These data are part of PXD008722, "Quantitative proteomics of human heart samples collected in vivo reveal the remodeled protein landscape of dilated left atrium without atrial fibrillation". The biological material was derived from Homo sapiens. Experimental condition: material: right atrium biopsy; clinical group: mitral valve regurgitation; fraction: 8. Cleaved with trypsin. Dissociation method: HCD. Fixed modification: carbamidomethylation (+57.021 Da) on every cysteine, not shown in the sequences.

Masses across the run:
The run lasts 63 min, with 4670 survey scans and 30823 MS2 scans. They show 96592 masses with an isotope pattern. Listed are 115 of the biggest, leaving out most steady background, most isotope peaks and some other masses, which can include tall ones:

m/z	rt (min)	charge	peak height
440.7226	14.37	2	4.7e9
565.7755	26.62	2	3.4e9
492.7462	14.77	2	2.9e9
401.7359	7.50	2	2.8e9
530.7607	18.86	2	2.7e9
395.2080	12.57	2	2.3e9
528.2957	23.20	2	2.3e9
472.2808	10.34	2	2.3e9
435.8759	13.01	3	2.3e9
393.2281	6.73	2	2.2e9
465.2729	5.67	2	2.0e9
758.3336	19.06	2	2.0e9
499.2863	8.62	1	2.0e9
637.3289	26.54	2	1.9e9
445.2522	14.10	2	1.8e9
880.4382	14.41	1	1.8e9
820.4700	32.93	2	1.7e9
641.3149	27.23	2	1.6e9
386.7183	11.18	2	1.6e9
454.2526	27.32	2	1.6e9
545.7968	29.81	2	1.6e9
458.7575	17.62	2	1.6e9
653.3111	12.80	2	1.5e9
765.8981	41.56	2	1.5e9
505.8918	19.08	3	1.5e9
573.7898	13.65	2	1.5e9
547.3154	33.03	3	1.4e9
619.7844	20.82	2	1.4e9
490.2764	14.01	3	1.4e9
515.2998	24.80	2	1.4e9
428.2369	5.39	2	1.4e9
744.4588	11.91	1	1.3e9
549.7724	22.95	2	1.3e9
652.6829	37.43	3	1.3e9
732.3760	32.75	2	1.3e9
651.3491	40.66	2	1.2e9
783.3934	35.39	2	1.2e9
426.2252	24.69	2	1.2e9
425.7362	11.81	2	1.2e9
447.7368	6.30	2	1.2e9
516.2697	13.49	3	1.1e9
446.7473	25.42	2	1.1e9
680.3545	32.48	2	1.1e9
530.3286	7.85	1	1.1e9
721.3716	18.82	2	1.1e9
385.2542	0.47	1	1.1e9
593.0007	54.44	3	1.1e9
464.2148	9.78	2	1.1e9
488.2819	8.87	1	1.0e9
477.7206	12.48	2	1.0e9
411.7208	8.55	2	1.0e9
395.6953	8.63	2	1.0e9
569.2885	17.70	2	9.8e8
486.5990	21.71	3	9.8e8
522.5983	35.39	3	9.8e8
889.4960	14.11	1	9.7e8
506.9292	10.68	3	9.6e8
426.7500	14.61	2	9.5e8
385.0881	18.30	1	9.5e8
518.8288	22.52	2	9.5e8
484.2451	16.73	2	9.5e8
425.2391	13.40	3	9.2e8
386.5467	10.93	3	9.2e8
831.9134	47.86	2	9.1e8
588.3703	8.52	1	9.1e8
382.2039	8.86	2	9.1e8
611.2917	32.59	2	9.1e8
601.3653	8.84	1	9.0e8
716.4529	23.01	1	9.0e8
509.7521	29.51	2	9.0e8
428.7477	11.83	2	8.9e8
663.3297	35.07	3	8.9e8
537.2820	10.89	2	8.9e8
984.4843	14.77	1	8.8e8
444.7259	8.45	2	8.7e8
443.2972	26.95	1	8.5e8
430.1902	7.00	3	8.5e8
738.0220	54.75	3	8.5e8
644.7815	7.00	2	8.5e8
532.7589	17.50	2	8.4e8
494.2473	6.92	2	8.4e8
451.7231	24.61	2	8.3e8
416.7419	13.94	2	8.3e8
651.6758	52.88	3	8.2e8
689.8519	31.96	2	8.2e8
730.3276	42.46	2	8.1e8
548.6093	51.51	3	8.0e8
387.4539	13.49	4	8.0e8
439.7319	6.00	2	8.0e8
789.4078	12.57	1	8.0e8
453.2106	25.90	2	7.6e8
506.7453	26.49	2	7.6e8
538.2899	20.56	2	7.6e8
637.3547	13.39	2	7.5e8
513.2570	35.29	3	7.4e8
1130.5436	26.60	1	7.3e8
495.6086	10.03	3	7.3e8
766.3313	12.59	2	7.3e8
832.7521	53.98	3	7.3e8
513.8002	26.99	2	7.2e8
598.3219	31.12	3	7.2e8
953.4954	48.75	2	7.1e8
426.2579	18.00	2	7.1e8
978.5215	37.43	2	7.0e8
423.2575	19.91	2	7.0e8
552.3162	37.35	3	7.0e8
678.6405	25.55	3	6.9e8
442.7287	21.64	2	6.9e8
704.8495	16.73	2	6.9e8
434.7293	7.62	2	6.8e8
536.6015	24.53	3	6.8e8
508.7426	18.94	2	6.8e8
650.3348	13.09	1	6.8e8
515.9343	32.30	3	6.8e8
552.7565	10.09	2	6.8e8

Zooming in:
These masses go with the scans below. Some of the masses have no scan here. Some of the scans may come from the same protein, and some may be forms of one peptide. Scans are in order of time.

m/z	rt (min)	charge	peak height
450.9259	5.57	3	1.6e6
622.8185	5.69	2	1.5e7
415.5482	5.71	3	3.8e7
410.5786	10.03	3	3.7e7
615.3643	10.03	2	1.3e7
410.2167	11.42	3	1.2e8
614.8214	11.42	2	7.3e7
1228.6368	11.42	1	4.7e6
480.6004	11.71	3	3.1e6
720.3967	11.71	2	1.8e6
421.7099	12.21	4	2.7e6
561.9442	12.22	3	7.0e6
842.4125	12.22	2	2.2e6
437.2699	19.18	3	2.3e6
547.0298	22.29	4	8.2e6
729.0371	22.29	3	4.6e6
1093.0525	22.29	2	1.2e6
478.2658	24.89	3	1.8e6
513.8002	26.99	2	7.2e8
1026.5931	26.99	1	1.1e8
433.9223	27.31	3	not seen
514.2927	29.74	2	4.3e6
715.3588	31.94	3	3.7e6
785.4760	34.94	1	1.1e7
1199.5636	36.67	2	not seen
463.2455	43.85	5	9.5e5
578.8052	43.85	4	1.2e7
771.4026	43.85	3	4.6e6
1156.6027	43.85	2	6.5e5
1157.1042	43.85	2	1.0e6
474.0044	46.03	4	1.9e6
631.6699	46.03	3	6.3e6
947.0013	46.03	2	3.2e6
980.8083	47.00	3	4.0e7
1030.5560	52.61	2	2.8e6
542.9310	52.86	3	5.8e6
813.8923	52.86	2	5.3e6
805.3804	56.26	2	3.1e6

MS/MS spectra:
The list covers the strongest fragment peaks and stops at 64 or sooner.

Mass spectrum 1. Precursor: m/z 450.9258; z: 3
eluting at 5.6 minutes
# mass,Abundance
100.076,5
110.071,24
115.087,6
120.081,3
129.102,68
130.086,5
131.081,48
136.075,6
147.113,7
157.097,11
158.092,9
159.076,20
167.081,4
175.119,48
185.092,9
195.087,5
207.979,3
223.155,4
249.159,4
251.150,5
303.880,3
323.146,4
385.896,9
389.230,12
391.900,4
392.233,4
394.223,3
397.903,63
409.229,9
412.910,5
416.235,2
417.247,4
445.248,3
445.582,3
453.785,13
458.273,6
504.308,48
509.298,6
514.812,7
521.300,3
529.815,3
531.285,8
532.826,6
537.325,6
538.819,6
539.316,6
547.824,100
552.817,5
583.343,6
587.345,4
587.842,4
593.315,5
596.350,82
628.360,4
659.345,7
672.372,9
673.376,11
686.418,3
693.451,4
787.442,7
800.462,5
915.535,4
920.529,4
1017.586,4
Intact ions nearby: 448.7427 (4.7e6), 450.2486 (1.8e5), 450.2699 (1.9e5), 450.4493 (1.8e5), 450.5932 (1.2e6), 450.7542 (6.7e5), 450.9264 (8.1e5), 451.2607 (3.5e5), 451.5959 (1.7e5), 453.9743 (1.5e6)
First choice: NAHLKKQNLER [0.99]
Source protein: Complement component C9 (C9, P02748)
Peak identities:
  110.071 Imm-H
  158.092 a2
  175.119 y1
  323.146 b3
  389.230 y9^3
  394.223 y6^2
  412.910 y10^3
  417.247 y3
  445.248 parent-NH3^3
  445.582 parent-NH3^3 iso1
  458.273 y7^2
  514.812 y8^2
  531.285 y4
  583.343 y9^2
  659.345 y5
  787.442 y6
  915.535 y7

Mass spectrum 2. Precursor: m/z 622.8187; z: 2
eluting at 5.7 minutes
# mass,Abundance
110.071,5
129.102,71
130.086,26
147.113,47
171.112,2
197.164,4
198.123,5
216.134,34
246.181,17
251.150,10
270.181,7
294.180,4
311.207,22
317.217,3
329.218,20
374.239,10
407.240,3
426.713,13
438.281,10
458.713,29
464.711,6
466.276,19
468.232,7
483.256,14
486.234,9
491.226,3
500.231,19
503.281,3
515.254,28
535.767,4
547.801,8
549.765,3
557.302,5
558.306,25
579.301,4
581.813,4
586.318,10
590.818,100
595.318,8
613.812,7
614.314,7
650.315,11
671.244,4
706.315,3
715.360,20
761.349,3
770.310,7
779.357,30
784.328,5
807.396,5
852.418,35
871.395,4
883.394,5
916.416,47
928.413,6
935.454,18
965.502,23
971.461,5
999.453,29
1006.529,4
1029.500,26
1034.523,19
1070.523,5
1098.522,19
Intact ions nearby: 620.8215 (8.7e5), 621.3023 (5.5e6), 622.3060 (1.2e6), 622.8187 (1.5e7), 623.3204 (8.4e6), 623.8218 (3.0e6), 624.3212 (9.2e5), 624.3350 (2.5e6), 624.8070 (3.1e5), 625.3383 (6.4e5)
First choice: SKLHEM[Oxidation]EGAVK [0.99]
Source protein: Myosin-11 (MYH11, P35749)
Peak identities:
  110.071 Imm-H
  129.102 y1-H2O
  130.086 y1-NH3
  147.113 y1
  171.112 AV internal
  198.123 b2-H2O
  216.134 b2
  246.181 y2
  251.150 LH internal
  311.207 b3-H2O
  317.217 y3
  329.218 b3
  374.239 y4
  426.713 y8-CH4SO^2
  438.281 a4
  458.713 y8^2
  464.711 b8^2
  466.276 b4
  483.256 y9-CH4SO^2
  491.226 b9-H2O^2
  500.231 b9^2
  503.281 y5
  515.254 y9^2
  549.765 b10^2
  579.301 y10^2
  586.318 y6-CH4SO
  590.818 parent-CH4SO^2
  595.318 b5
  613.812 parent-H2O^2
  614.314 parent-H2O^2 iso1
  650.315 y6
  715.360 y7-CH4SO
  761.349 y7-H2O
  779.357 y7
  807.396 b7-CH4SO
  852.418 y8-CH4SO
  871.395 b7
  916.416 y8
  928.413 b8
  935.454 b9-CH4SO
  965.502 y9-CH4SO
  971.461 a9
  999.453 b9
  1029.500 y9
  1034.523 b10-CH4SO
  1070.523 a10
  1098.522 b10

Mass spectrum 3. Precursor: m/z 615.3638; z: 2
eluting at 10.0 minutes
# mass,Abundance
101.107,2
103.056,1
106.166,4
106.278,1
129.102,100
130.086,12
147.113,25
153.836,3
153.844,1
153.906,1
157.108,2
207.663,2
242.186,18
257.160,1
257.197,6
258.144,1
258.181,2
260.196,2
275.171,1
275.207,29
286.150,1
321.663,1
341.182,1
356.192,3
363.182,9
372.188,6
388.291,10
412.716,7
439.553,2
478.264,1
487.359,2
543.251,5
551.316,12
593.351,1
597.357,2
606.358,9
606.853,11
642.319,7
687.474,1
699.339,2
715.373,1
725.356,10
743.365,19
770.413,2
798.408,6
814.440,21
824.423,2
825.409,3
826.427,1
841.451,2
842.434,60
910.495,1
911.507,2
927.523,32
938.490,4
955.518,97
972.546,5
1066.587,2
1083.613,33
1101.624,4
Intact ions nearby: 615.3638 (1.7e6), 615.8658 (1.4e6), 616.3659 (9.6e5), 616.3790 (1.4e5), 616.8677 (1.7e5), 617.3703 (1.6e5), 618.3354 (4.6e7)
First choice: REQEVTVLKK [0.99]
Source protein: Myosin-11 (MYH11, P35749)
Peak identities:
  101.107 Imm-K
  129.102 y1-H2O
  130.086 y1-NH3
  147.113 y1
  242.186 LK internal
  257.197 y2-H2O
  258.181 y2-NH3
  275.207 y2
  286.150 b2
  321.663 b5^2
  363.182 b6-H2O^2
  372.188 b6^2
  388.291 y3
  412.716 b7-H2O^2
  478.264 b8^2
  487.359 y4
  543.251 b4
  606.358 parent-H2O^2
  606.853 parent-NH3^2
  642.319 b5
  687.474 y6
  715.373 a6
  725.356 b6-H2O
  743.365 b6
  814.440 a7
  824.423 b7-H2O
  825.409 b7-NH3
  842.434 b7
  927.523 a8
  938.490 b8-NH3
  955.518 b8
  1066.587 b9-NH3
  1083.613 b9

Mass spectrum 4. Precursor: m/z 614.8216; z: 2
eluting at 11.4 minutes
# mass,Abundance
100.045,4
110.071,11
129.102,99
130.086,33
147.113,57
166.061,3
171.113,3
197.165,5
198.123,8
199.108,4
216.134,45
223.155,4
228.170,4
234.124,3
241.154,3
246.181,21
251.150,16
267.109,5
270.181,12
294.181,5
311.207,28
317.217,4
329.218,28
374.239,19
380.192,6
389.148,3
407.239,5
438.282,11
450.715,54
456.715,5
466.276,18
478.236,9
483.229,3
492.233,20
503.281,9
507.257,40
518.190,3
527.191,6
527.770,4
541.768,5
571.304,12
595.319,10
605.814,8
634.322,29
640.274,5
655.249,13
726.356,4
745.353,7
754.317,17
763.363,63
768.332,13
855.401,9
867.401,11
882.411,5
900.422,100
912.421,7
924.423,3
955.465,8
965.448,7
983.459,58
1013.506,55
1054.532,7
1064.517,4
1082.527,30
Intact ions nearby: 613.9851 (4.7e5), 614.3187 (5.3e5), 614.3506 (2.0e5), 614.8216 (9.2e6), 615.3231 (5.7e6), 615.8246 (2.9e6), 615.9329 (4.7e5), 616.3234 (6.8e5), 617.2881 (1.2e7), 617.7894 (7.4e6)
Relative to scan 2, this peptide measures about 15.99 Da lighter. Shared peaks include that scan's b3, b4, b5, y1, y2, y3, y4 and y5. Shifted by that mass, divided by the ion's charge: that scan's b7 to 855.401, b8 to 912.421, b8^2 to 456.715, b9 to 983.459, b9^2 to 492.233.
First choice: SKLHEMEGAVK [0.99]
Source protein: Myosin-11 (MYH11, P35749)
Peak identities:
  110.071 Imm-H
  129.102 y1-H2O
  130.086 y1-NH3
  147.113 y1
  171.113 AV internal
  198.123 b2-H2O
  199.108 b2-NH3
  216.134 b2
  223.155 LH-CO internal
  228.170 y2-H2O
  246.181 y2
  251.150 LH internal
  267.109 HE internal
  311.207 b3-H2O
  317.217 y3
  329.218 b3
  374.239 y4
  380.192 LHE internal
  389.148 MEGA internal
  438.282 a4
  450.715 y8^2
  456.715 b8^2
  466.276 b4
  483.229 b9-H2O^2
  492.233 b9^2
  503.281 y5
  507.257 y9^2
  527.191 HEME internal
  541.768 b10^2
  571.304 y10^2
  595.319 b5
  605.814 parent-H2O^2
  634.322 y6
  726.356 b6
  745.353 y7-H2O
  763.363 y7
  855.401 b7
  882.411 y8-H2O
  900.422 y8
  912.421 b8
  955.465 a9
  965.448 b9-H2O
  983.459 b9
  1013.506 y9
  1054.532 a10
  1064.517 b10-H2O
  1082.527 b10

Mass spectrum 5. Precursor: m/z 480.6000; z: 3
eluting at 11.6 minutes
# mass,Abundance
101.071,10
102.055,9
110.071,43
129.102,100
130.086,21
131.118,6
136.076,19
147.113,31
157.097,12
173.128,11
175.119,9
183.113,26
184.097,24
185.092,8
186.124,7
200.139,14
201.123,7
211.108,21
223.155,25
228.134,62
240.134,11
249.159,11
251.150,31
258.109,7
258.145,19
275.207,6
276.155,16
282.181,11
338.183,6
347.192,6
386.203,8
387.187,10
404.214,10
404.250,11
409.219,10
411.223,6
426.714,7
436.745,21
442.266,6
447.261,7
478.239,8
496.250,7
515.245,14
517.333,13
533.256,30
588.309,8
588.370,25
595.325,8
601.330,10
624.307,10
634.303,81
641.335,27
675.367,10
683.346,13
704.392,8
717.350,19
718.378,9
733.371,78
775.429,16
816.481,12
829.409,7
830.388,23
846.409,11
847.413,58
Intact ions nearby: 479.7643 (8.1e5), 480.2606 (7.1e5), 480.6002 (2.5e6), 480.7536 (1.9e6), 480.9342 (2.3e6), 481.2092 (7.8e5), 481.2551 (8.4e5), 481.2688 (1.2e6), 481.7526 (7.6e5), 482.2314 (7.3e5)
First choice: HLSASQK[Succinyl]ALKEK [0.90]
Source protein: Cytochrome c oxidase subunit 4 isoform 1, mitochondrial (COX4I1, P13073)
Peak identities:
  101.071 Imm-Q
  102.055 Imm-E
  110.071 Imm-H
  129.102 y1-H2O
  130.086 y1-NH3
  147.113 y1
  223.155 a2
  251.150 b2
  258.145 y2-H2O
  276.155 y2
  338.183 b3
  404.250 y3
  409.219 b4
  426.714 b7^2
  442.266 ALKE internal
  478.239 b5-H2O
  496.250 b5
  515.245 ASQK[Succinyl] internal
  517.333 y4
  588.370 y5
  595.325 y10^2
  624.307 b6
  816.481 y6

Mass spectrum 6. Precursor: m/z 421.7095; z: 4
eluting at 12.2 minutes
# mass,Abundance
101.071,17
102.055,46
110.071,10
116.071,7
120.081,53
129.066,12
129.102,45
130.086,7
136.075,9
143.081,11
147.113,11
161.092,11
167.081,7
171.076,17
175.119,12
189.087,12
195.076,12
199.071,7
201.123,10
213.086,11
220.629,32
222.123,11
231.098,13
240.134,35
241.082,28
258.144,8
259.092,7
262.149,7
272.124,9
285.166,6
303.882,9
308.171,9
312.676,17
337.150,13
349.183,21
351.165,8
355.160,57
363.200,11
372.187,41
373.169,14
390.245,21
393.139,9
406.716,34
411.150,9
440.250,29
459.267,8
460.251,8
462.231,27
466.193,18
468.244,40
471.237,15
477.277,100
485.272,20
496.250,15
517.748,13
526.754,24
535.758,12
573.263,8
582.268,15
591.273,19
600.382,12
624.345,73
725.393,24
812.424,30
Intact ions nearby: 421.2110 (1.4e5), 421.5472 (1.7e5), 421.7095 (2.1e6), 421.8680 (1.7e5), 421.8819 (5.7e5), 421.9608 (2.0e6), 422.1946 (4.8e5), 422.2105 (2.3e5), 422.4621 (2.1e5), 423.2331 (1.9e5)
First choice: EKDIQEESTFSSRK [0.99]
Source protein: Leucine-rich PPR motif-containing protein, mitochondrial (LRPPRC, P42704)
Peak identities:
  101.071 Imm-Q
  102.055 a1
  120.081 Imm-F
  129.102 y1-H2O
  130.086 y1-NH3
  147.113 y1
  161.092 ST-CO internal
  171.076 ST-H2O internal
  189.087 ST internal
  231.098 EE-CO internal
  240.134 b2-H2O
  241.082 EE-H2O internal
  258.144 b2
  259.092 EE internal
  312.676 y5^2
  355.160 b3-H2O
  363.200 y6^2
  373.169 b3
  390.245 y3
  406.716 y7^2
  459.267 y4-H2O
  460.251 y4-NH3
  462.231 y8-H2O^2
  468.244 b4-H2O
  471.237 y8^2
  477.277 y4
  485.272 KDIQ internal
  526.754 y9-H2O^2
  535.758 y9^2
  591.273 y10-NH3^2
  624.345 y5
  725.393 y6
  812.424 y7

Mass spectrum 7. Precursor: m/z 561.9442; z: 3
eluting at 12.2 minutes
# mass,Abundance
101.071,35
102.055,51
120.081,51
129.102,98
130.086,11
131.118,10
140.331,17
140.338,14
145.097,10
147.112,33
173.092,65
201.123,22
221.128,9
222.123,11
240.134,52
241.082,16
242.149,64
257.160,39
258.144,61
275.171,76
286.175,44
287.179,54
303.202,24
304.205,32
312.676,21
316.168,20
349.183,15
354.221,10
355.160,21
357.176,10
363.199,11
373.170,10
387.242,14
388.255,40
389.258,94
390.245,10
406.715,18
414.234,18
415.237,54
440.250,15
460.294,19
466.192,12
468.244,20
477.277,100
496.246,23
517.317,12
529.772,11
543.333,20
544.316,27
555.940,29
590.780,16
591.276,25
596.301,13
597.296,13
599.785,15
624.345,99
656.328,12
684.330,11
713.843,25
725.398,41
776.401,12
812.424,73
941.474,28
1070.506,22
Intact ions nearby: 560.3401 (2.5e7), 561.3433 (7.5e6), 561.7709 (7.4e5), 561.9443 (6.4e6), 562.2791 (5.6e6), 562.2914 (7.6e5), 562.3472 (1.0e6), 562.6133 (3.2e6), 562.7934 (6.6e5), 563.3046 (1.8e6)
The same neutral mass as scan 6, at another charge and at about the same time. Shared peaks include that scan's y3, y4, y5, y5^2, y6, y6^2, y7 and y7^2.
First choice: EKDIQEESTFSSRK [0.99]
Source protein: Leucine-rich PPR motif-containing protein, mitochondrial (LRPPRC, P42704)
Peak identities:
  101.071 Imm-Q
  102.055 a1
  120.081 Imm-F
  129.102 y1-H2O
  130.086 y1-NH3
  147.112 y1
  240.134 b2-H2O
  242.149 IQ internal
  258.144 b2
  312.676 y5^2
  355.160 b3-H2O
  357.176 DIQ internal
  363.199 y6^2
  373.170 b3
  390.245 y3
  406.715 y7^2
  468.244 b4-H2O
  477.277 y4
  555.940 parent-H2O^3
  590.780 y10-H2O^2
  591.276 y10-NH3^2
  596.301 b5-H2O
  599.785 y10^2
  624.345 y5
  656.328 y11^2
  713.843 y12^2
  725.398 y6
  812.424 y7
  941.474 y8
  1070.506 y9

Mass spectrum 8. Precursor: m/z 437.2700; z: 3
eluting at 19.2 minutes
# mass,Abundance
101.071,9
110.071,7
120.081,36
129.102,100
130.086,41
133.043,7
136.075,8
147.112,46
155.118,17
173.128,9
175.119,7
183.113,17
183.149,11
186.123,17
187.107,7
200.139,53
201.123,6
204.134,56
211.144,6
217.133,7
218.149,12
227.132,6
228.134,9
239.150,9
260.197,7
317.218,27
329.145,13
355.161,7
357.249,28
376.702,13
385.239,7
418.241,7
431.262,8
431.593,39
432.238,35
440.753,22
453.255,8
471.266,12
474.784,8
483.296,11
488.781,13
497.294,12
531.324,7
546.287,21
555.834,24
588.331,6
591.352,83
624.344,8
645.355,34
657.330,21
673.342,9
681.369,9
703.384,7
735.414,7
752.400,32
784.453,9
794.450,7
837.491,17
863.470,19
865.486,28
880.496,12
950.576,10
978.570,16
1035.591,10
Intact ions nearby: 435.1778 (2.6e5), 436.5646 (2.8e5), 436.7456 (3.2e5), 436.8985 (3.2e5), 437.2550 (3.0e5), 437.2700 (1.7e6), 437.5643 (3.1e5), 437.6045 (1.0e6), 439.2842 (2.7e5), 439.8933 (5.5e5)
First choice: KAGRIPEQILGK [0.99]
Source protein: Dual specificity mitogen-activated protein kinase kinase 1 (MAP2K1, Q02750)
Peak identities:
  101.071 Imm-Q
  120.081 b3-H2O^2
  129.102 y1-H2O
  130.086 y1-NH3
  147.112 y1
  183.113 b2-NH3
  183.149 IP-CO internal
  186.123 y2-H2O
  187.107 y2-NH3
  200.139 b2
  204.134 y2
  211.144 IP internal
  239.150 b3-H2O
  317.218 y3
  355.161 PEQ internal
  431.262 parent-H2O^3
  431.593 parent-NH3^3
  432.238 b8-NH3^2
  440.753 b8^2
  488.781 b9-NH3^2
  497.294 b9^2
  555.834 y10^2
  591.352 y11^2
  735.414 b7-NH3
  784.453 y7
  863.470 b8-NH3
  880.496 b8

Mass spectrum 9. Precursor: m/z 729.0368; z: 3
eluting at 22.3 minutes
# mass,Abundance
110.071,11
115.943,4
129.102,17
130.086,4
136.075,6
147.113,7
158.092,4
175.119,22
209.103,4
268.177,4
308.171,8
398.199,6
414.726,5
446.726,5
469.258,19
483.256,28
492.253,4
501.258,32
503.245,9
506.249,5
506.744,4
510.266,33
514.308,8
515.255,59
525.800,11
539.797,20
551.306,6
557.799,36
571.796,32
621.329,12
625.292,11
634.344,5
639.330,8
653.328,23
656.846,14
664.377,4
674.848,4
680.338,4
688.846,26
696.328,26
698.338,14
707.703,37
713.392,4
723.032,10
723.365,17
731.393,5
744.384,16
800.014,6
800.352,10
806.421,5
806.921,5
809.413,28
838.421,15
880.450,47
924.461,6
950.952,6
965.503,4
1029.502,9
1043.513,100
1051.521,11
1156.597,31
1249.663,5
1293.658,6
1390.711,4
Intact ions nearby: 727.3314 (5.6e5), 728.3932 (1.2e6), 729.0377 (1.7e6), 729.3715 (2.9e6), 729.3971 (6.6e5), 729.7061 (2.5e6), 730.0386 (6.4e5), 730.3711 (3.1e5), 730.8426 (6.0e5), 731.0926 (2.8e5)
First choice: KRHEM[Oxidation]PPHIYAIADTAYR [0.99]
Source protein: Myosin-11 (MYH11, P35749)
Peak identities:
  110.071 Imm-H
  136.075 Imm-Y
  158.092 y1-NH3
  175.119 y1
  268.177 b2-NH3
  398.199 b6^2
  446.726 b7^2
  492.253 y4-H2O
  506.249 b8-H2O^2
  506.744 b8-NH3^2
  510.266 y4
  515.255 b8^2
  551.306 b4
  571.796 b9^2
  625.292 y5
  634.344 b5-CH4SO
  653.328 b10^2
  688.846 b11^2
  696.328 y6
  698.338 b5
  707.703 parent-CH4SO^3
  723.032 parent-H2O^3
  723.365 parent-NH3^3
  731.393 b6-CH4SO
  744.384 y13^2
  809.413 y7
  838.421 b14^2
  880.450 y8
  924.461 b16^2
  950.952 y16^2
  965.503 b8-CH4SO
  1029.502 b8
  1043.513 y9
  1156.597 y10
  1293.658 y11
  1390.711 y12

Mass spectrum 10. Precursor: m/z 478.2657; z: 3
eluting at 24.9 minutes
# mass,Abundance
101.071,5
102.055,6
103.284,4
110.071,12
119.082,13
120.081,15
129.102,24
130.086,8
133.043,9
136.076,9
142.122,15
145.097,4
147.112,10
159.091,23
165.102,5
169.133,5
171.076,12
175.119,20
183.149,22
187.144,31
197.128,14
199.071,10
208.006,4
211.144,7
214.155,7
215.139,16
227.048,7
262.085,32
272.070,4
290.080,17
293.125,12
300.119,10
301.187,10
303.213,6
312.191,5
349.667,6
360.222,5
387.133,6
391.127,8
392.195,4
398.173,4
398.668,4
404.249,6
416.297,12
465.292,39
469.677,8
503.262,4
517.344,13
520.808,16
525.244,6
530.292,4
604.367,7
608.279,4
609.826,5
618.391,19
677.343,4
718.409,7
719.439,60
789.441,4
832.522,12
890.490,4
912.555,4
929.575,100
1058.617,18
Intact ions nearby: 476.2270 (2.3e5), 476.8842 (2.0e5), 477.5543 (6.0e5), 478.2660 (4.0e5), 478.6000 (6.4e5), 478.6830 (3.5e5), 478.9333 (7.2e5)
First choice: ITCEPITTTLKR [0.99]
Source protein: Sodium channel protein type 7 subunit alpha (SCN7A, Q01118)
Peak identities:
  102.055 Imm-E
  133.043 Imm-C(cam)
  175.119 y1
  183.149 PI-CO internal
  187.144 a2
  197.128 b2-H2O
  211.144 PI internal
  215.139 b2
  262.085 TC internal
  272.070 CE-H2O internal
  290.080 CE internal
  301.187 y5-NH3^2
  303.213 y2
  312.191 PIT internal
  360.222 y6^2
  387.133 CEP internal
  391.127 TCE internal
  416.297 y3
  465.292 y8^2
  517.344 y4
  520.808 y9-H2O^2
  609.826 y10^2
  618.391 y5
  719.439 y6
  832.522 y7
  912.555 y8-NH3
  929.575 y8
  1058.617 y9

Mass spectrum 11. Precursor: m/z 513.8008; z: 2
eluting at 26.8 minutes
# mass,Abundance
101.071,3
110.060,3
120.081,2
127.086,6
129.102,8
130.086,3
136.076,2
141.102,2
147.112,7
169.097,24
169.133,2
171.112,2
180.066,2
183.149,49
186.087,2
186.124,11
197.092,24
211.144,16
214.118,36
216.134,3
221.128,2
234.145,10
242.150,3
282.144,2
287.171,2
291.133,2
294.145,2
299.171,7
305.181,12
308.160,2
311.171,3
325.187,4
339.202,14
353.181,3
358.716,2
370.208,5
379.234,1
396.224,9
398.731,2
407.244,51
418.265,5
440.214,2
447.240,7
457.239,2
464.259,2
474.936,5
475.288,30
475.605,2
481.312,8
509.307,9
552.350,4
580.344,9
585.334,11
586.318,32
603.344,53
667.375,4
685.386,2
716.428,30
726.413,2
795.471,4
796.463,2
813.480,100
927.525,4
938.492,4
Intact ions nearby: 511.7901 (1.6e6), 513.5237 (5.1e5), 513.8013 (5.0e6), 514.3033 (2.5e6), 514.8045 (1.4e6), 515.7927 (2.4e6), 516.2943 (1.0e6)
First choice: VNPIQGLASK [0.99]
Source protein: Cytochrome c oxidase subunit 4 isoform 1, mitochondrial (COX4I1, P13073)
Peak identities:
  101.071 Imm-Q
  129.102 y1-H2O
  130.086 y1-NH3
  147.112 y1
  171.112 GL internal
  183.149 PI-CO internal
  186.087 QG internal
  186.124 a2
  197.092 b2-NH3
  211.144 PI internal
  214.118 b2
  216.134 y2-H2O
  234.145 y2
  242.150 IQ internal
  287.171 y3-H2O
  294.145 b3-NH3
  299.171 IQG internal
  305.181 y3
  311.171 b3
  325.187 NPI internal
  339.202 PIQ internal
  358.716 y7^2
  370.208 QGLA internal
  396.224 PIQG internal
  398.731 y8-NH3^2
  407.244 y8^2
  418.265 y4
  475.288 y5
  509.307 PIQGL internal
  580.344 PIQGLA internal
  585.334 y6-H2O
  586.318 y6-NH3
  603.344 y6
  716.428 y7
  795.471 y8-H2O
  813.480 y8
  927.525 y9

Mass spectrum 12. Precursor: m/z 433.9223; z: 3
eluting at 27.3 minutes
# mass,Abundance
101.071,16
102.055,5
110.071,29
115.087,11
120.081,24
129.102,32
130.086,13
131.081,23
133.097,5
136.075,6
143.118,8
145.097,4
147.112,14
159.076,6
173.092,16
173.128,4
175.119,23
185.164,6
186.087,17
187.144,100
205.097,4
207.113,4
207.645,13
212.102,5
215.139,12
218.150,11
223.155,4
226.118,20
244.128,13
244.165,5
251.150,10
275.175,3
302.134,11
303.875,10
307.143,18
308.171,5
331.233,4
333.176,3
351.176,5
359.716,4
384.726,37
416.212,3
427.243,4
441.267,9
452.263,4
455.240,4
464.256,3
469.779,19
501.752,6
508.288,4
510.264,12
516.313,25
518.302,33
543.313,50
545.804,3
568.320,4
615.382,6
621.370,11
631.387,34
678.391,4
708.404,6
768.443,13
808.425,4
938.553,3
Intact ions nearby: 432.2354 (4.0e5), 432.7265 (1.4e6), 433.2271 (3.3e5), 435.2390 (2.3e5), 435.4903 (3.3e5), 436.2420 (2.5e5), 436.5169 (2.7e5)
First choice: TLFGLHLSQKR [0.99]
Source protein: Bifunctional purine biosynthesis protein ATIC (ATIC, P31939)
Peak identities:
  101.071 Imm-Q
  110.071 Imm-H
  120.081 Imm-F
  175.119 y1
  187.144 a2
  205.097 FG internal
  215.139 b2
  223.155 LH-CO internal
  251.150 LH internal
  308.171 GLH internal
  384.726 y6^2
  441.267 y7^2
  455.240 FGLH internal
  469.779 y8^2
  518.302 y4
  543.313 y9^2
  631.387 y5
  768.443 y6
  938.553 y8
Probably mixed in: GGVHLTKDPNVVGQLAK (4+), giving y1 147.112, y2 218.150, y3 331.233, b4 351.176, y5 516.313, y6 615.382, b8 808.425

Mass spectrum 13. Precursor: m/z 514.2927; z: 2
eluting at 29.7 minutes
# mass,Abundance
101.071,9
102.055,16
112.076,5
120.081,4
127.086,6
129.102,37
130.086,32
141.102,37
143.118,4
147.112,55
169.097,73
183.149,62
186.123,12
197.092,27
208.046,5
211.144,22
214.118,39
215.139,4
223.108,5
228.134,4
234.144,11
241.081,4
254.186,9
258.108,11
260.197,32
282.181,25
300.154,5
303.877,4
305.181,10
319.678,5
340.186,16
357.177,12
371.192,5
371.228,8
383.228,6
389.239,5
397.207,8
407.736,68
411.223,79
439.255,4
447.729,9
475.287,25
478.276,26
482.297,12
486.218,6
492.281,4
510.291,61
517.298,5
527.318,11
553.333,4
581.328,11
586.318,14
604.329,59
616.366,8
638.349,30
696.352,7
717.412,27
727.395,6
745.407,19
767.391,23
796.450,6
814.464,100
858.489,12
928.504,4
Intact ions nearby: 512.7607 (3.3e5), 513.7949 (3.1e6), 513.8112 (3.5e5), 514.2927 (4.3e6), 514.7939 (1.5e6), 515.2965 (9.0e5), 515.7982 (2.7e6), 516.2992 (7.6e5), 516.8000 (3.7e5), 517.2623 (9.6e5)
Relative to scan 11, this peptide measures about 0.98 Da heavier. Shared peaks include that scan's b2, y1, y2, y3 and y5. Shifted by that mass, divided by the ion's charge: that scan's y6 to 604.329, y7 to 717.412, y8 to 814.464, y8^2 to 407.736, y9 to 928.504.
First choice: VNPIQ[Deamidated]GLASK [0.99]
Source protein: Cytochrome c oxidase subunit 4 isoform 1, mitochondrial (COX4I1, P13073)
Peak identities:
  129.102 y1-H2O
  130.086 y1-NH3
  147.112 y1
  186.123 a2
  197.092 b2-NH3
  214.118 b2
  234.144 y2
  300.154 IQ[Deamidated]G internal
  305.181 y3
  340.186 PIQ[Deamidated] internal
  371.192 Q[Deamidated]GLA internal
  397.207 PIQ[Deamidated]G internal
  407.736 y8^2
  475.287 y5
  510.291 PIQ[Deamidated]GL internal
  581.328 PIQ[Deamidated]GLA internal
  586.318 y6-H2O
  604.329 y6
  717.412 y7
  796.450 y8-H2O
  814.464 y8
  928.504 y9

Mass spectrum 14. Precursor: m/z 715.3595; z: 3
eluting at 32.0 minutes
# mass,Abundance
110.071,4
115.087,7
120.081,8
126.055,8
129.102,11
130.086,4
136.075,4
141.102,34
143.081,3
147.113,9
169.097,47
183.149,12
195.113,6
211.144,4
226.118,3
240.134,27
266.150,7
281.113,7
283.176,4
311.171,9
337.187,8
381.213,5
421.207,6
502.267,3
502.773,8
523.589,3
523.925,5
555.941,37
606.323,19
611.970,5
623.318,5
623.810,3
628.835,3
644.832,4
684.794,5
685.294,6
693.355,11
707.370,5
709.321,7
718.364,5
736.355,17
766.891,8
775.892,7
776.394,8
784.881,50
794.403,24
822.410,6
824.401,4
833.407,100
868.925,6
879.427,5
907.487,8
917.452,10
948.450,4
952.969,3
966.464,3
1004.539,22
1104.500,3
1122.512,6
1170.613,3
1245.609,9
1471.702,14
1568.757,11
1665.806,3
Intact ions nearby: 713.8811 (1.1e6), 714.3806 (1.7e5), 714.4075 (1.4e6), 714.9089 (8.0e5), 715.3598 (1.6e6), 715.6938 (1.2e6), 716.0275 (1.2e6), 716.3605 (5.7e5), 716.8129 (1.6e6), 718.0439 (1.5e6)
First choice: LTHNQDLGSSSPISTPQFSK [0.99]
Source protein: Isoform 10 of Sorbin and SH3 domain-containing protein 2 (SORBS2, O94875-10)
Peak identities:
  110.071 Imm-H
  120.081 Imm-F
  129.102 y1-H2O
  130.086 y1-NH3
  147.113 y1
  381.213 y3
  502.773 y9^2
  606.323 y5
  707.370 y6
  709.321 b6
  775.892 y15^2
  776.394 y7-H2O
  794.403 y7
  822.410 b7
  879.427 b8
  907.487 y8
  948.450 b9-H2O
  966.464 b9
  1004.539 y9
  1122.512 b11-H2O

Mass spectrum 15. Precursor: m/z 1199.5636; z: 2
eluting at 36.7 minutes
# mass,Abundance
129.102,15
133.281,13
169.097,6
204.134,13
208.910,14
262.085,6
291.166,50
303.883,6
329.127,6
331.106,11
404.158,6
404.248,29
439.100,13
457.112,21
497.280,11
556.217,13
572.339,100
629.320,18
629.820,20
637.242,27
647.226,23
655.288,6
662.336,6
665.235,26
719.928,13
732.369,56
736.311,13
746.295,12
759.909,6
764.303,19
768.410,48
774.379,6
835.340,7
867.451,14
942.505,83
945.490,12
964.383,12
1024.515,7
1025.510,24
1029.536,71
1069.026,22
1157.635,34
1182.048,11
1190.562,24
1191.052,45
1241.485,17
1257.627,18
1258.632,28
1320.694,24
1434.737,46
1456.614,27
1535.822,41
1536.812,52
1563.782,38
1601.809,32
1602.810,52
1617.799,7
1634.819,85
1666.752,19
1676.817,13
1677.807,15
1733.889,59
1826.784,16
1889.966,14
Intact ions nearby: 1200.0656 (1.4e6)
First choice: CTSCGVVAENYKSPICPALSGK [0.99]
Source protein: NAD-dependent protein deacylase sirtuin-5, mitochondrial (SIRT5, Q9NXA8)
Peak identities:
  129.102 y1-H2O
  169.097 PA internal
  204.134 y2
  262.085 b2
  291.166 y3
  329.127 CPA internal
  331.106 b3-H2O
  404.158 SCGV internal
  404.248 y4
  572.339 y6
  637.242 a6
  647.226 b6-H2O
  665.235 b6
  732.369 y7
  736.311 a7
  746.295 b7-H2O
  764.303 b7
  835.340 b8
  867.451 y16^2
  942.505 y9
  945.490 y18^2
  964.383 b9
  1025.510 y19^2
  1029.536 y10
  1069.026 y20^2
  1157.635 y11
  1190.562 parent-H2O^2
  1191.052 parent-NH3^2
  1241.485 b11
  1320.694 y12
  1434.737 y13
  1456.614 b13
  1563.782 y14
  1617.799 y15-NH3
  1634.819 y15
  1666.752 b15
  1733.889 y16
  1826.784 b16
  1889.966 y18

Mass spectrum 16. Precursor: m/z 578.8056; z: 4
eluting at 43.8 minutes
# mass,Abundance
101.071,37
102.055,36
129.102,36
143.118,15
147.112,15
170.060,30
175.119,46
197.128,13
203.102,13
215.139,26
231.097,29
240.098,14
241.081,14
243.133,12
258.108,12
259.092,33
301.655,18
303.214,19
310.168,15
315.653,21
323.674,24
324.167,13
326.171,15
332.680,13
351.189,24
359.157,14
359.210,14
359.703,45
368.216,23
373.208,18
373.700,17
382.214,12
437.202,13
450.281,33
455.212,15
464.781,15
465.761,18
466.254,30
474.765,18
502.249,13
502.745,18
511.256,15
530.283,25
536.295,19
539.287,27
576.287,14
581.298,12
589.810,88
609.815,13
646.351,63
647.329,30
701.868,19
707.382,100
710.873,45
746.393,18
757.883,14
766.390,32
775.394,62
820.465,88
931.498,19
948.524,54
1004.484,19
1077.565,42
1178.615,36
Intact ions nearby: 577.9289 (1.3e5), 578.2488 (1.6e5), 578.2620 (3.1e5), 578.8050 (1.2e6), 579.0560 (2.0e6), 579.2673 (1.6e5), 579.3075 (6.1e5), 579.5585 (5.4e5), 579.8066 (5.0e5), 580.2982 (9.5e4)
First choice: QKHAQAVEELTEQLEQFKR [0.99]
Source protein: Myosin-11 (MYH11, P35749)
Peak identities:
  101.071 a1
  102.055 Imm-E
  175.119 y1
  197.128 LT-H2O internal
  203.102 TE-CO internal
  215.139 LT internal
  231.097 TE internal
  240.098 EQ-H2O internal
  241.081 EE-H2O internal
  243.133 EL internal
  258.108 EQ internal
  259.092 EE internal
  303.214 y2
  323.674 b6-H2O^2
  324.167 b6-NH3^2
  332.680 b6^2
  359.157 TEQ internal
  373.208 b7-H2O^2
  373.700 b7-NH3^2
  382.214 b7^2
  450.281 y3
  465.761 y7-H2O^2
  466.254 y7-NH3^2
  474.765 y7^2
  502.249 b9-H2O^2
  502.745 b9-NH3^2
  511.256 b9^2
  530.283 y8-H2O^2
  539.287 y8^2
  576.287 b5-NH3
  581.298 y9-NH3^2
  589.810 y9^2
  646.351 y10^2
  647.329 b6-NH3
  701.868 y11-H2O^2
  707.382 y5
  710.873 y11^2
  746.393 b7-NH3
  766.390 y12-H2O^2
  775.394 y12^2
  820.465 y6
  931.498 y7-NH3
  948.524 y7
  1004.484 b9-NH3
  1077.565 y8
  1178.615 y9

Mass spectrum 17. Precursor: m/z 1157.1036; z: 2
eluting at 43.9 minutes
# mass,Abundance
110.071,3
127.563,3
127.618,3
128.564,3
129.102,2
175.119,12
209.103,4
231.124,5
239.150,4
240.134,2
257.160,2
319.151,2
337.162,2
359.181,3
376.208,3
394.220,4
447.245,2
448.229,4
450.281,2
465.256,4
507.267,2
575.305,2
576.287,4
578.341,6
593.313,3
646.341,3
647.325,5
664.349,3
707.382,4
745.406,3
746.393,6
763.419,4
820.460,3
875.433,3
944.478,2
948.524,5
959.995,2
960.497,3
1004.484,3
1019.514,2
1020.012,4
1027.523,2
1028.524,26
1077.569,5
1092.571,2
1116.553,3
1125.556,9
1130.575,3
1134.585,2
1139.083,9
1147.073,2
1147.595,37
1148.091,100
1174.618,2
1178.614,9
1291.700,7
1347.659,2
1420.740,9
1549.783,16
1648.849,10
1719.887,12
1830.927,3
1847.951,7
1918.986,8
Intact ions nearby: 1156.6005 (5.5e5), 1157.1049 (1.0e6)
First choice: QKHAQAVEELTEQLEQFKR isolated at M+1 [0.99]
Source protein: Myosin-11 (MYH11, P35749)
Peak identities:
  110.071 Imm-H
  175.119 y1
  209.103 HA internal
  239.150 b2-H2O
  240.134 b2-NH3
  257.160 b2
  337.162 HAQ internal
  376.208 b3-H2O
  394.220 b3
  447.245 b4-H2O
  448.229 b4-NH3
  450.281 y3
  465.256 b4
  575.305 b5-H2O
  576.287 b5-NH3
  578.341 y4
  593.313 b5
  647.325 b6-NH3
  664.349 b6
  707.382 y5
  745.406 b7-H2O
  746.393 b7-NH3
  763.419 b7
  820.460 y6
  875.433 b8-NH3
  948.524 y7
  959.995 y16^2
  960.497 y16^2 iso1
  1004.484 b9-NH3
  1019.514 y17-H2O^2
  1020.012 y17-NH3^2
  1028.524 y17^2
  1077.569 y8
  1092.571 y18^2
  1134.585 b10
  1147.595 parent-H2O^2
  1148.091 parent-NH3^2
  1178.614 y9
  1291.700 y10
  1347.659 b12-NH3
  1420.740 y11
  1549.783 y12
  1648.849 y13
  1719.887 y14
  1830.927 y15-NH3
  1847.951 y15
  1918.986 y16

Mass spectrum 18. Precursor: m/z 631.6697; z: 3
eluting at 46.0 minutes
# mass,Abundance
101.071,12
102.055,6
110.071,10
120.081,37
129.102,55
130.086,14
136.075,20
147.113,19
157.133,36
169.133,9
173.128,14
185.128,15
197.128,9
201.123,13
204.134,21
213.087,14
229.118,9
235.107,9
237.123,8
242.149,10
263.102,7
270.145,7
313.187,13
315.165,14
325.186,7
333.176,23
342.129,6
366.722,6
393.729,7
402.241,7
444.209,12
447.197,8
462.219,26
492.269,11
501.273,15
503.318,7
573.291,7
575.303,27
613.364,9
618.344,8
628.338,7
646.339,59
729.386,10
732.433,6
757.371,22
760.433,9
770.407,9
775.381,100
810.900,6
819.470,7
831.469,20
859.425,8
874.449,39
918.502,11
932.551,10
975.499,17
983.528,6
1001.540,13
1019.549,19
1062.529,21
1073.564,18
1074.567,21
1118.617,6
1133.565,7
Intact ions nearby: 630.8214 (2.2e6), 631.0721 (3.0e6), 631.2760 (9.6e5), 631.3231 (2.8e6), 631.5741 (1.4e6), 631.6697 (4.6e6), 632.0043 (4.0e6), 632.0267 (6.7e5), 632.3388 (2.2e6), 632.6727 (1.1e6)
First choice: KKLQDFASTVEALEEGK [0.99]
Source protein: Myosin-11 (MYH11, P35749)
Peak identities:
  101.071 Imm-Q
  102.055 Imm-E
  120.081 Imm-F
  129.102 b2^2
  130.086 y1-NH3
  147.113 y1
  157.133 AL-CO internal
  173.128 TV-CO internal
  185.128 AL internal
  201.123 TV internal
  204.134 y2
  229.118 VE internal
  235.107 DF-CO internal
  242.149 LQ internal
  263.102 DF internal
  315.165 y3-H2O
  333.176 y3
  444.209 y4-H2O
  462.219 y4
  501.273 b9-H2O^2
  575.303 y5
  613.364 b5
  646.339 y6
  732.433 a6
  757.371 y7-H2O
  760.433 b6
  775.381 y7
  831.469 b7
  874.449 y8
  918.502 b8
  975.499 y9
  1001.540 b9-H2O
  1019.549 b9
  1062.529 y10
  1118.617 b10
  1133.565 y11

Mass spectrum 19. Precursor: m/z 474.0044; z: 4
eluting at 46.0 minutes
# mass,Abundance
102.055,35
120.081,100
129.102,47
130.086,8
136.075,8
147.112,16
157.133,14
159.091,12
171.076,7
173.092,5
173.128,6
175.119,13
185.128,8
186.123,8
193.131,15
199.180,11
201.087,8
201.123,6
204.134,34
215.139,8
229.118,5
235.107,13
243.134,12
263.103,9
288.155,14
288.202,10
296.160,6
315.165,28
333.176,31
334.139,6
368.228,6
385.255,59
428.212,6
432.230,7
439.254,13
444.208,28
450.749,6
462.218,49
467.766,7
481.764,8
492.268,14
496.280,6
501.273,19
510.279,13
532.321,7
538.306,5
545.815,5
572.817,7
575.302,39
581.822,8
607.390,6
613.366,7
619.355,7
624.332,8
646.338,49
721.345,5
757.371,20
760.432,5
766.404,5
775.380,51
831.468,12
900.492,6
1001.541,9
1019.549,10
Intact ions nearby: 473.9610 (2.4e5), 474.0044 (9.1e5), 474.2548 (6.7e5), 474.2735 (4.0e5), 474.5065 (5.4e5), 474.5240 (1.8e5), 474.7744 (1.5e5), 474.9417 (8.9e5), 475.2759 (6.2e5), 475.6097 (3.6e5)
The same neutral mass as scan 18, at another charge and at about the same time. Recurring here: that scan's b9, y1, y2, y3, y4, y5, y6 and y7.
First choice: KKLQDFASTVEALEEGK [0.98]
Source protein: Myosin-11 (MYH11, P35749)
Peak identities:
  102.055 Imm-E
  120.081 Imm-F
  129.102 b2^2
  130.086 y1-NH3
  147.112 y1
  157.133 AL-CO internal
  173.092 EA-CO internal
  173.128 TV-CO internal
  185.128 AL internal
  186.123 y2-H2O
  201.087 EA internal
  201.123 TV internal
  204.134 y2
  215.139 LE-CO internal
  229.118 VE internal
  235.107 DF-CO internal
  243.134 LE internal
  263.103 DF internal
  288.155 y5^2
  315.165 y3-H2O
  333.176 y3
  334.139 DFA internal
  444.208 y4-H2O
  450.749 b8-H2O^2
  462.218 y4
  501.273 b9-H2O^2
  510.279 b9^2
  575.302 y5
  613.366 b5
  624.332 b11^2
  646.338 y6
  757.371 y7-H2O
  760.432 b6
  775.380 y7
  831.468 b7
  900.492 b8-H2O
  1001.541 b9-H2O
  1019.549 b9

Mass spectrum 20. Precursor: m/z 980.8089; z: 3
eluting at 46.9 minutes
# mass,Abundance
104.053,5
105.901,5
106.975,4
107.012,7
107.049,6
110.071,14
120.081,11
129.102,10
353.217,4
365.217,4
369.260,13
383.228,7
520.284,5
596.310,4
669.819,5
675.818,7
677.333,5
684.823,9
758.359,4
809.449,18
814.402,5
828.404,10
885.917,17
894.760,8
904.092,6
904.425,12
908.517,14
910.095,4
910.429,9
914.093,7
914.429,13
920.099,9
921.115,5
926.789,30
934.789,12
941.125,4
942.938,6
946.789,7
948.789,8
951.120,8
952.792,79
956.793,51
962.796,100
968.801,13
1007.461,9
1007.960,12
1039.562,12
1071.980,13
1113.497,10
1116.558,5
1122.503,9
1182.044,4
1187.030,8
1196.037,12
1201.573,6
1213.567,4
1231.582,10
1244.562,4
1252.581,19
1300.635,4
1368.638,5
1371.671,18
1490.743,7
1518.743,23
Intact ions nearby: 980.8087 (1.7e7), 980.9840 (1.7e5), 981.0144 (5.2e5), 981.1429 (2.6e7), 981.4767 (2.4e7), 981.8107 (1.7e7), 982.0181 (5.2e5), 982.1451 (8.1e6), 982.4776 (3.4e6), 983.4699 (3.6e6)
First choice: none found

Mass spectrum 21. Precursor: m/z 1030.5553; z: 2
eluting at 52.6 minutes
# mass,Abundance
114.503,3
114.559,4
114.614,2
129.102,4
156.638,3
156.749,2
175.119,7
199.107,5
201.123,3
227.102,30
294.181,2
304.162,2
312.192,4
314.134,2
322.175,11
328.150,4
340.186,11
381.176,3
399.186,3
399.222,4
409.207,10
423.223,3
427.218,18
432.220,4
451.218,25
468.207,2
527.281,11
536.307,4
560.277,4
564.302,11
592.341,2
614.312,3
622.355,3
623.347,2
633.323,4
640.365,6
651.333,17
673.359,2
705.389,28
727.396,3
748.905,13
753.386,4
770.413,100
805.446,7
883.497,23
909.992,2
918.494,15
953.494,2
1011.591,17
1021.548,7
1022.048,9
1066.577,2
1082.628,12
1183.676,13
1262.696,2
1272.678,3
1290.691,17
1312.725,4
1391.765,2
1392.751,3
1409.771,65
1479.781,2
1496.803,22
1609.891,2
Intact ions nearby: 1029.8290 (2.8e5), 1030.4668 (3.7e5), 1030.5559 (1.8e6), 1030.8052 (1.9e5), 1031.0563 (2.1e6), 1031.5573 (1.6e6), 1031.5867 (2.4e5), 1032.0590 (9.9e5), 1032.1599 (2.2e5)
First choice: [Gln->pyro-Glu]-QLPELSPETAKIPLQQER [0.99]
Source protein: Isoform 10 of Sorbin and SH3 domain-containing protein 2 (SORBS2, O94875-10)
Peak identities:
  175.119 y1
  199.107 PE-CO internal
  201.123 LS internal
  227.102 PE internal
  294.181 a3
  304.162 y2
  314.134 SPE internal
  322.175 b3
  328.150 PET internal
  340.186 LPE internal
  399.186 PETA internal
  423.223 a4
  427.218 PELS internal
  432.220 y3
  451.218 b4
  527.281 PETAK internal
  536.307 a5
  560.277 y4
  564.302 b5
  592.341 y10^2
  633.323 b6-H2O
  640.365 PETAKI internal
  651.333 b6
  673.359 y5
  705.389 y12^2
  748.905 y13^2
  753.386 y6-NH3
  770.413 y6
  805.446 y14^2
  883.497 y7
  918.494 y16^2
  1011.591 y8
  1021.548 parent-H2O^2
  1022.048 parent-NH3^2
  1082.628 y9
  1183.676 y10
  1262.696 a12
  1272.678 b12-H2O
  1290.691 b12
  1312.725 y11
  1391.765 y12-H2O
  1392.751 y12-NH3
  1409.771 y12
  1479.781 y13-NH3
  1496.803 y13
  1609.891 y14

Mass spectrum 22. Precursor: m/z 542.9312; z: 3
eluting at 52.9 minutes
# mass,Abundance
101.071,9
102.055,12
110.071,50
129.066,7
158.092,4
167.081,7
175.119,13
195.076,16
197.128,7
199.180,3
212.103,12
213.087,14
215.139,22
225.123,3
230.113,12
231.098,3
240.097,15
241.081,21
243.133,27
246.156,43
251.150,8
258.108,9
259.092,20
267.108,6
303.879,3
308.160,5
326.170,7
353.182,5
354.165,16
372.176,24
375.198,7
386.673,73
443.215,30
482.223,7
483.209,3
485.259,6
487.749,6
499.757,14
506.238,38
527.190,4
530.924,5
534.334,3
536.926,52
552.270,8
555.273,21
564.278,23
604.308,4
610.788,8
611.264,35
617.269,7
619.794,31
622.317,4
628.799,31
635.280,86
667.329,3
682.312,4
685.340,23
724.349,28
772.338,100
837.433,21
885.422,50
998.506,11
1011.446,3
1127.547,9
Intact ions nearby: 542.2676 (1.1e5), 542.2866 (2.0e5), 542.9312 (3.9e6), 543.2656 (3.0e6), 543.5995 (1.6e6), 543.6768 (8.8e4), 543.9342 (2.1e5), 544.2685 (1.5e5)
First choice: QELEEILHEMEAR [0.99]
Source protein: Myosin-11 (MYH11, P35749)
Peak identities:
  101.071 a1
  102.055 Imm-E
  110.071 Imm-H
  158.092 y1-NH3
  175.119 y1
  215.139 EL-CO internal
  225.123 EL-H2O internal
  230.113 a2
  231.098 EE-CO internal
  240.097 b2-H2O
  241.081 b2-NH3
  243.133 EL internal
  246.156 y2
  251.150 LH internal
  258.108 b2
  259.092 EE internal
  267.108 HE internal
  353.182 b3-H2O
  354.165 b3-NH3
  372.176 ELE internal
  375.198 y3
  386.673 y6^2
  443.215 y7^2
  482.223 b4-H2O
  483.209 b4-NH3
  485.259 LEEI internal
  487.749 b8-H2O^2
  499.757 y8^2
  506.238 y4
  527.190 HEME internal
  536.926 parent-H2O^3
  552.270 b9-H2O^2
  555.273 y9-H2O^2
  564.278 y9^2
  611.264 b5-H2O
  617.269 y5-H2O
  619.794 y10-H2O^2
  628.799 y10^2
  635.280 y5
  682.312 b11-H2O^2
  685.340 y11^2
  724.349 b6-H2O
  772.338 y6
  837.433 b7-H2O
  885.422 y7
  998.506 y8
  1127.547 y9

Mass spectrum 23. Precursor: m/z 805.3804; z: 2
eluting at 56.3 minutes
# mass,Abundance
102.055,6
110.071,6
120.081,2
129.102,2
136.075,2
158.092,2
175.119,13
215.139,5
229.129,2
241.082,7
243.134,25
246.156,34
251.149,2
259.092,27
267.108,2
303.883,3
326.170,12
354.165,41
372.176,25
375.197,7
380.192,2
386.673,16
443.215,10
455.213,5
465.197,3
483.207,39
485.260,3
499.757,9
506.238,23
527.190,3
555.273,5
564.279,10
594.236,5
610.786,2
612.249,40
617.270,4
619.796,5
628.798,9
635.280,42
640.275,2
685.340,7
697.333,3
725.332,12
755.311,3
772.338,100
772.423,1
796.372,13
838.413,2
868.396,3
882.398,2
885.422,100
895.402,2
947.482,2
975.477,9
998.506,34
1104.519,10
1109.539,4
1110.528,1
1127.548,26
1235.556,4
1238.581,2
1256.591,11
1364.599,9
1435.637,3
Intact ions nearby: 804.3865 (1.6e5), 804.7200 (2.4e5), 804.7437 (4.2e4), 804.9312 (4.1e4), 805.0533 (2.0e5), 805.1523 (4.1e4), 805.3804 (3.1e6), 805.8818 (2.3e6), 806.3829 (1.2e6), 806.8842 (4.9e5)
Against scan 22, this peptide measures about 17.03 Da lighter. Recurring here: that scan's y7, y7^2, y8, y8^2, y9, y9^2, y10^2 and y11^2. Moved by the same mass: scan 22's b2 to 241.082.
First choice: [Gln->pyro-Glu]-QELEEILHEMEAR [0.99]
Source protein: Myosin-11 (MYH11, P35749)
Peak identities:
  102.055 Imm-E
  110.071 Imm-H
  158.092 y1-NH3
  175.119 y1
  215.139 EL-CO internal
  229.129 y2-NH3
  241.082 b2
  243.134 EL internal
  246.156 y2
  251.149 LH internal
  259.092 EE internal
  267.108 HE internal
  326.170 a3
  354.165 b3
  372.176 ELE internal
  375.197 y3
  380.192 LHE internal
  386.673 y6^2
  443.215 y7^2
  455.213 a4
  465.197 b4-H2O
  483.207 b4
  485.260 LEEI internal
  499.757 y8^2
  506.238 y4
  527.190 HEME internal
  555.273 y9-H2O^2
  564.279 y9^2
  594.236 b5-H2O
  612.249 b5
  617.270 y5-H2O
  619.796 y10-H2O^2
  628.798 y10^2
  635.280 y5
  685.340 y11^2
  697.333 a6
  725.332 b6
  755.311 y6-NH3
  772.338 y6
  796.372 parent-H2O^2
  838.413 b7
  868.396 y7-NH3
  885.422 y7
  947.482 a8
  975.477 b8
  998.506 y8
  1104.519 b9
  1109.539 y9-H2O
  1110.528 y9-NH3
  1127.548 y9
  1235.556 b10
  1238.581 y10-H2O
  1256.591 y10
  1364.599 b11
  1435.637 b12

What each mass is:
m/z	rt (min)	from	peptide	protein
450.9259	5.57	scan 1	NAHLKKQNLER	C9
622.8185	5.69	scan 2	SKLHEM[Oxidation]EGAVK	MYH11
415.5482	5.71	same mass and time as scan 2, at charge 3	SKLHEM[Oxidation]EGAVK	MYH11
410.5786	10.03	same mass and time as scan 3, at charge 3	REQEVTVLKK	MYH11
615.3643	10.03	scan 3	REQEVTVLKK	MYH11
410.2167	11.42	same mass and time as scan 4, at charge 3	SKLHEMEGAVK	MYH11
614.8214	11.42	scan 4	SKLHEMEGAVK	MYH11
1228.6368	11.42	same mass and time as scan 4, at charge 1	SKLHEMEGAVK	MYH11
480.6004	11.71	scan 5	HLSASQK[Succinyl]ALKEK	COX4I1
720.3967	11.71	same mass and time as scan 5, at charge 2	HLSASQK[Succinyl]ALKEK	COX4I1
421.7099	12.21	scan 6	EKDIQEESTFSSRK	LRPPRC
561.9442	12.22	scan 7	EKDIQEESTFSSRK	LRPPRC
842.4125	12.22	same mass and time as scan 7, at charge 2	EKDIQEESTFSSRK	LRPPRC
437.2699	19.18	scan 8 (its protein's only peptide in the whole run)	KAGRIPEQILGK	MAP2K1 (rests on one peptide)
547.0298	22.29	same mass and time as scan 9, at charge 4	KRHEM[Oxidation]PPHIYAIADTAYR	MYH11
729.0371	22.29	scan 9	KRHEM[Oxidation]PPHIYAIADTAYR	MYH11
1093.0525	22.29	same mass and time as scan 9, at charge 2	KRHEM[Oxidation]PPHIYAIADTAYR	MYH11
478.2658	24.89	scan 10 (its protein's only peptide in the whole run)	ITCEPITTTLKR	SCN7A (rests on one peptide)
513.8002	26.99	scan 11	VNPIQGLASK	COX4I1
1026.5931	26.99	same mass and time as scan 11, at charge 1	VNPIQGLASK	COX4I1
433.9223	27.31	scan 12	TLFGLHLSQKR	ATIC
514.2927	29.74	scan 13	VNPIQ[Deamidated]GLASK	COX4I1
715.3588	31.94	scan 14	LTHNQDLGSSSPISTPQFSK	SORBS2
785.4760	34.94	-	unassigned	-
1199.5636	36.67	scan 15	CTSCGVVAENYKSPICPALSGK	SIRT5
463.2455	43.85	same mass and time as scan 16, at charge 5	QKHAQAVEELTEQLEQFKR	MYH11
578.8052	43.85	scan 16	QKHAQAVEELTEQLEQFKR	MYH11
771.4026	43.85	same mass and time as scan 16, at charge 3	QKHAQAVEELTEQLEQFKR	MYH11
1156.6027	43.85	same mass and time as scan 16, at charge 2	QKHAQAVEELTEQLEQFKR	MYH11
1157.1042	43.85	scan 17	QKHAQAVEELTEQLEQFKR isolated at M+1	MYH11
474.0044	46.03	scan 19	KKLQDFASTVEALEEGK	MYH11
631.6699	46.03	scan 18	KKLQDFASTVEALEEGK	MYH11
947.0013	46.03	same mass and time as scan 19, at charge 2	KKLQDFASTVEALEEGK	MYH11
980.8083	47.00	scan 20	unassigned	-
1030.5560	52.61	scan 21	[Gln->pyro-Glu]-QLPELSPETAKIPLQQER	SORBS2
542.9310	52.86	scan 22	QELEEILHEMEAR	MYH11
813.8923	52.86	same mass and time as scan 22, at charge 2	QELEEILHEMEAR	MYH11
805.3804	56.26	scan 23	[Gln->pyro-Glu]-QELEEILHEMEAR	MYH11

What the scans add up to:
- Scans 2, 3, 4, 9, 16, 17, 18, 19, 22 and 23: 6 peptides of Myosin-11 (MYH11, P35749). These scans cover residues 146-163, 918-930, 1172-1181, 1199-1217, 1378-1394 and 1799-1809 of its 1972 residues.
- Scans 5, 11 and 13: 2 peptides of Cytochrome c oxidase subunit 4 isoform 1, mitochondrial (COX4I1, P13073). These scans cover residues 54-65 and 150-159 of its 169 residues.
- Scans 14 and 21: 2 peptides of Isoform 10 of Sorbin and SH3 domain-containing protein 2 (SORBS2, O94875-10). These scans cover residues 68-87 and 131-148 of its 824 residues.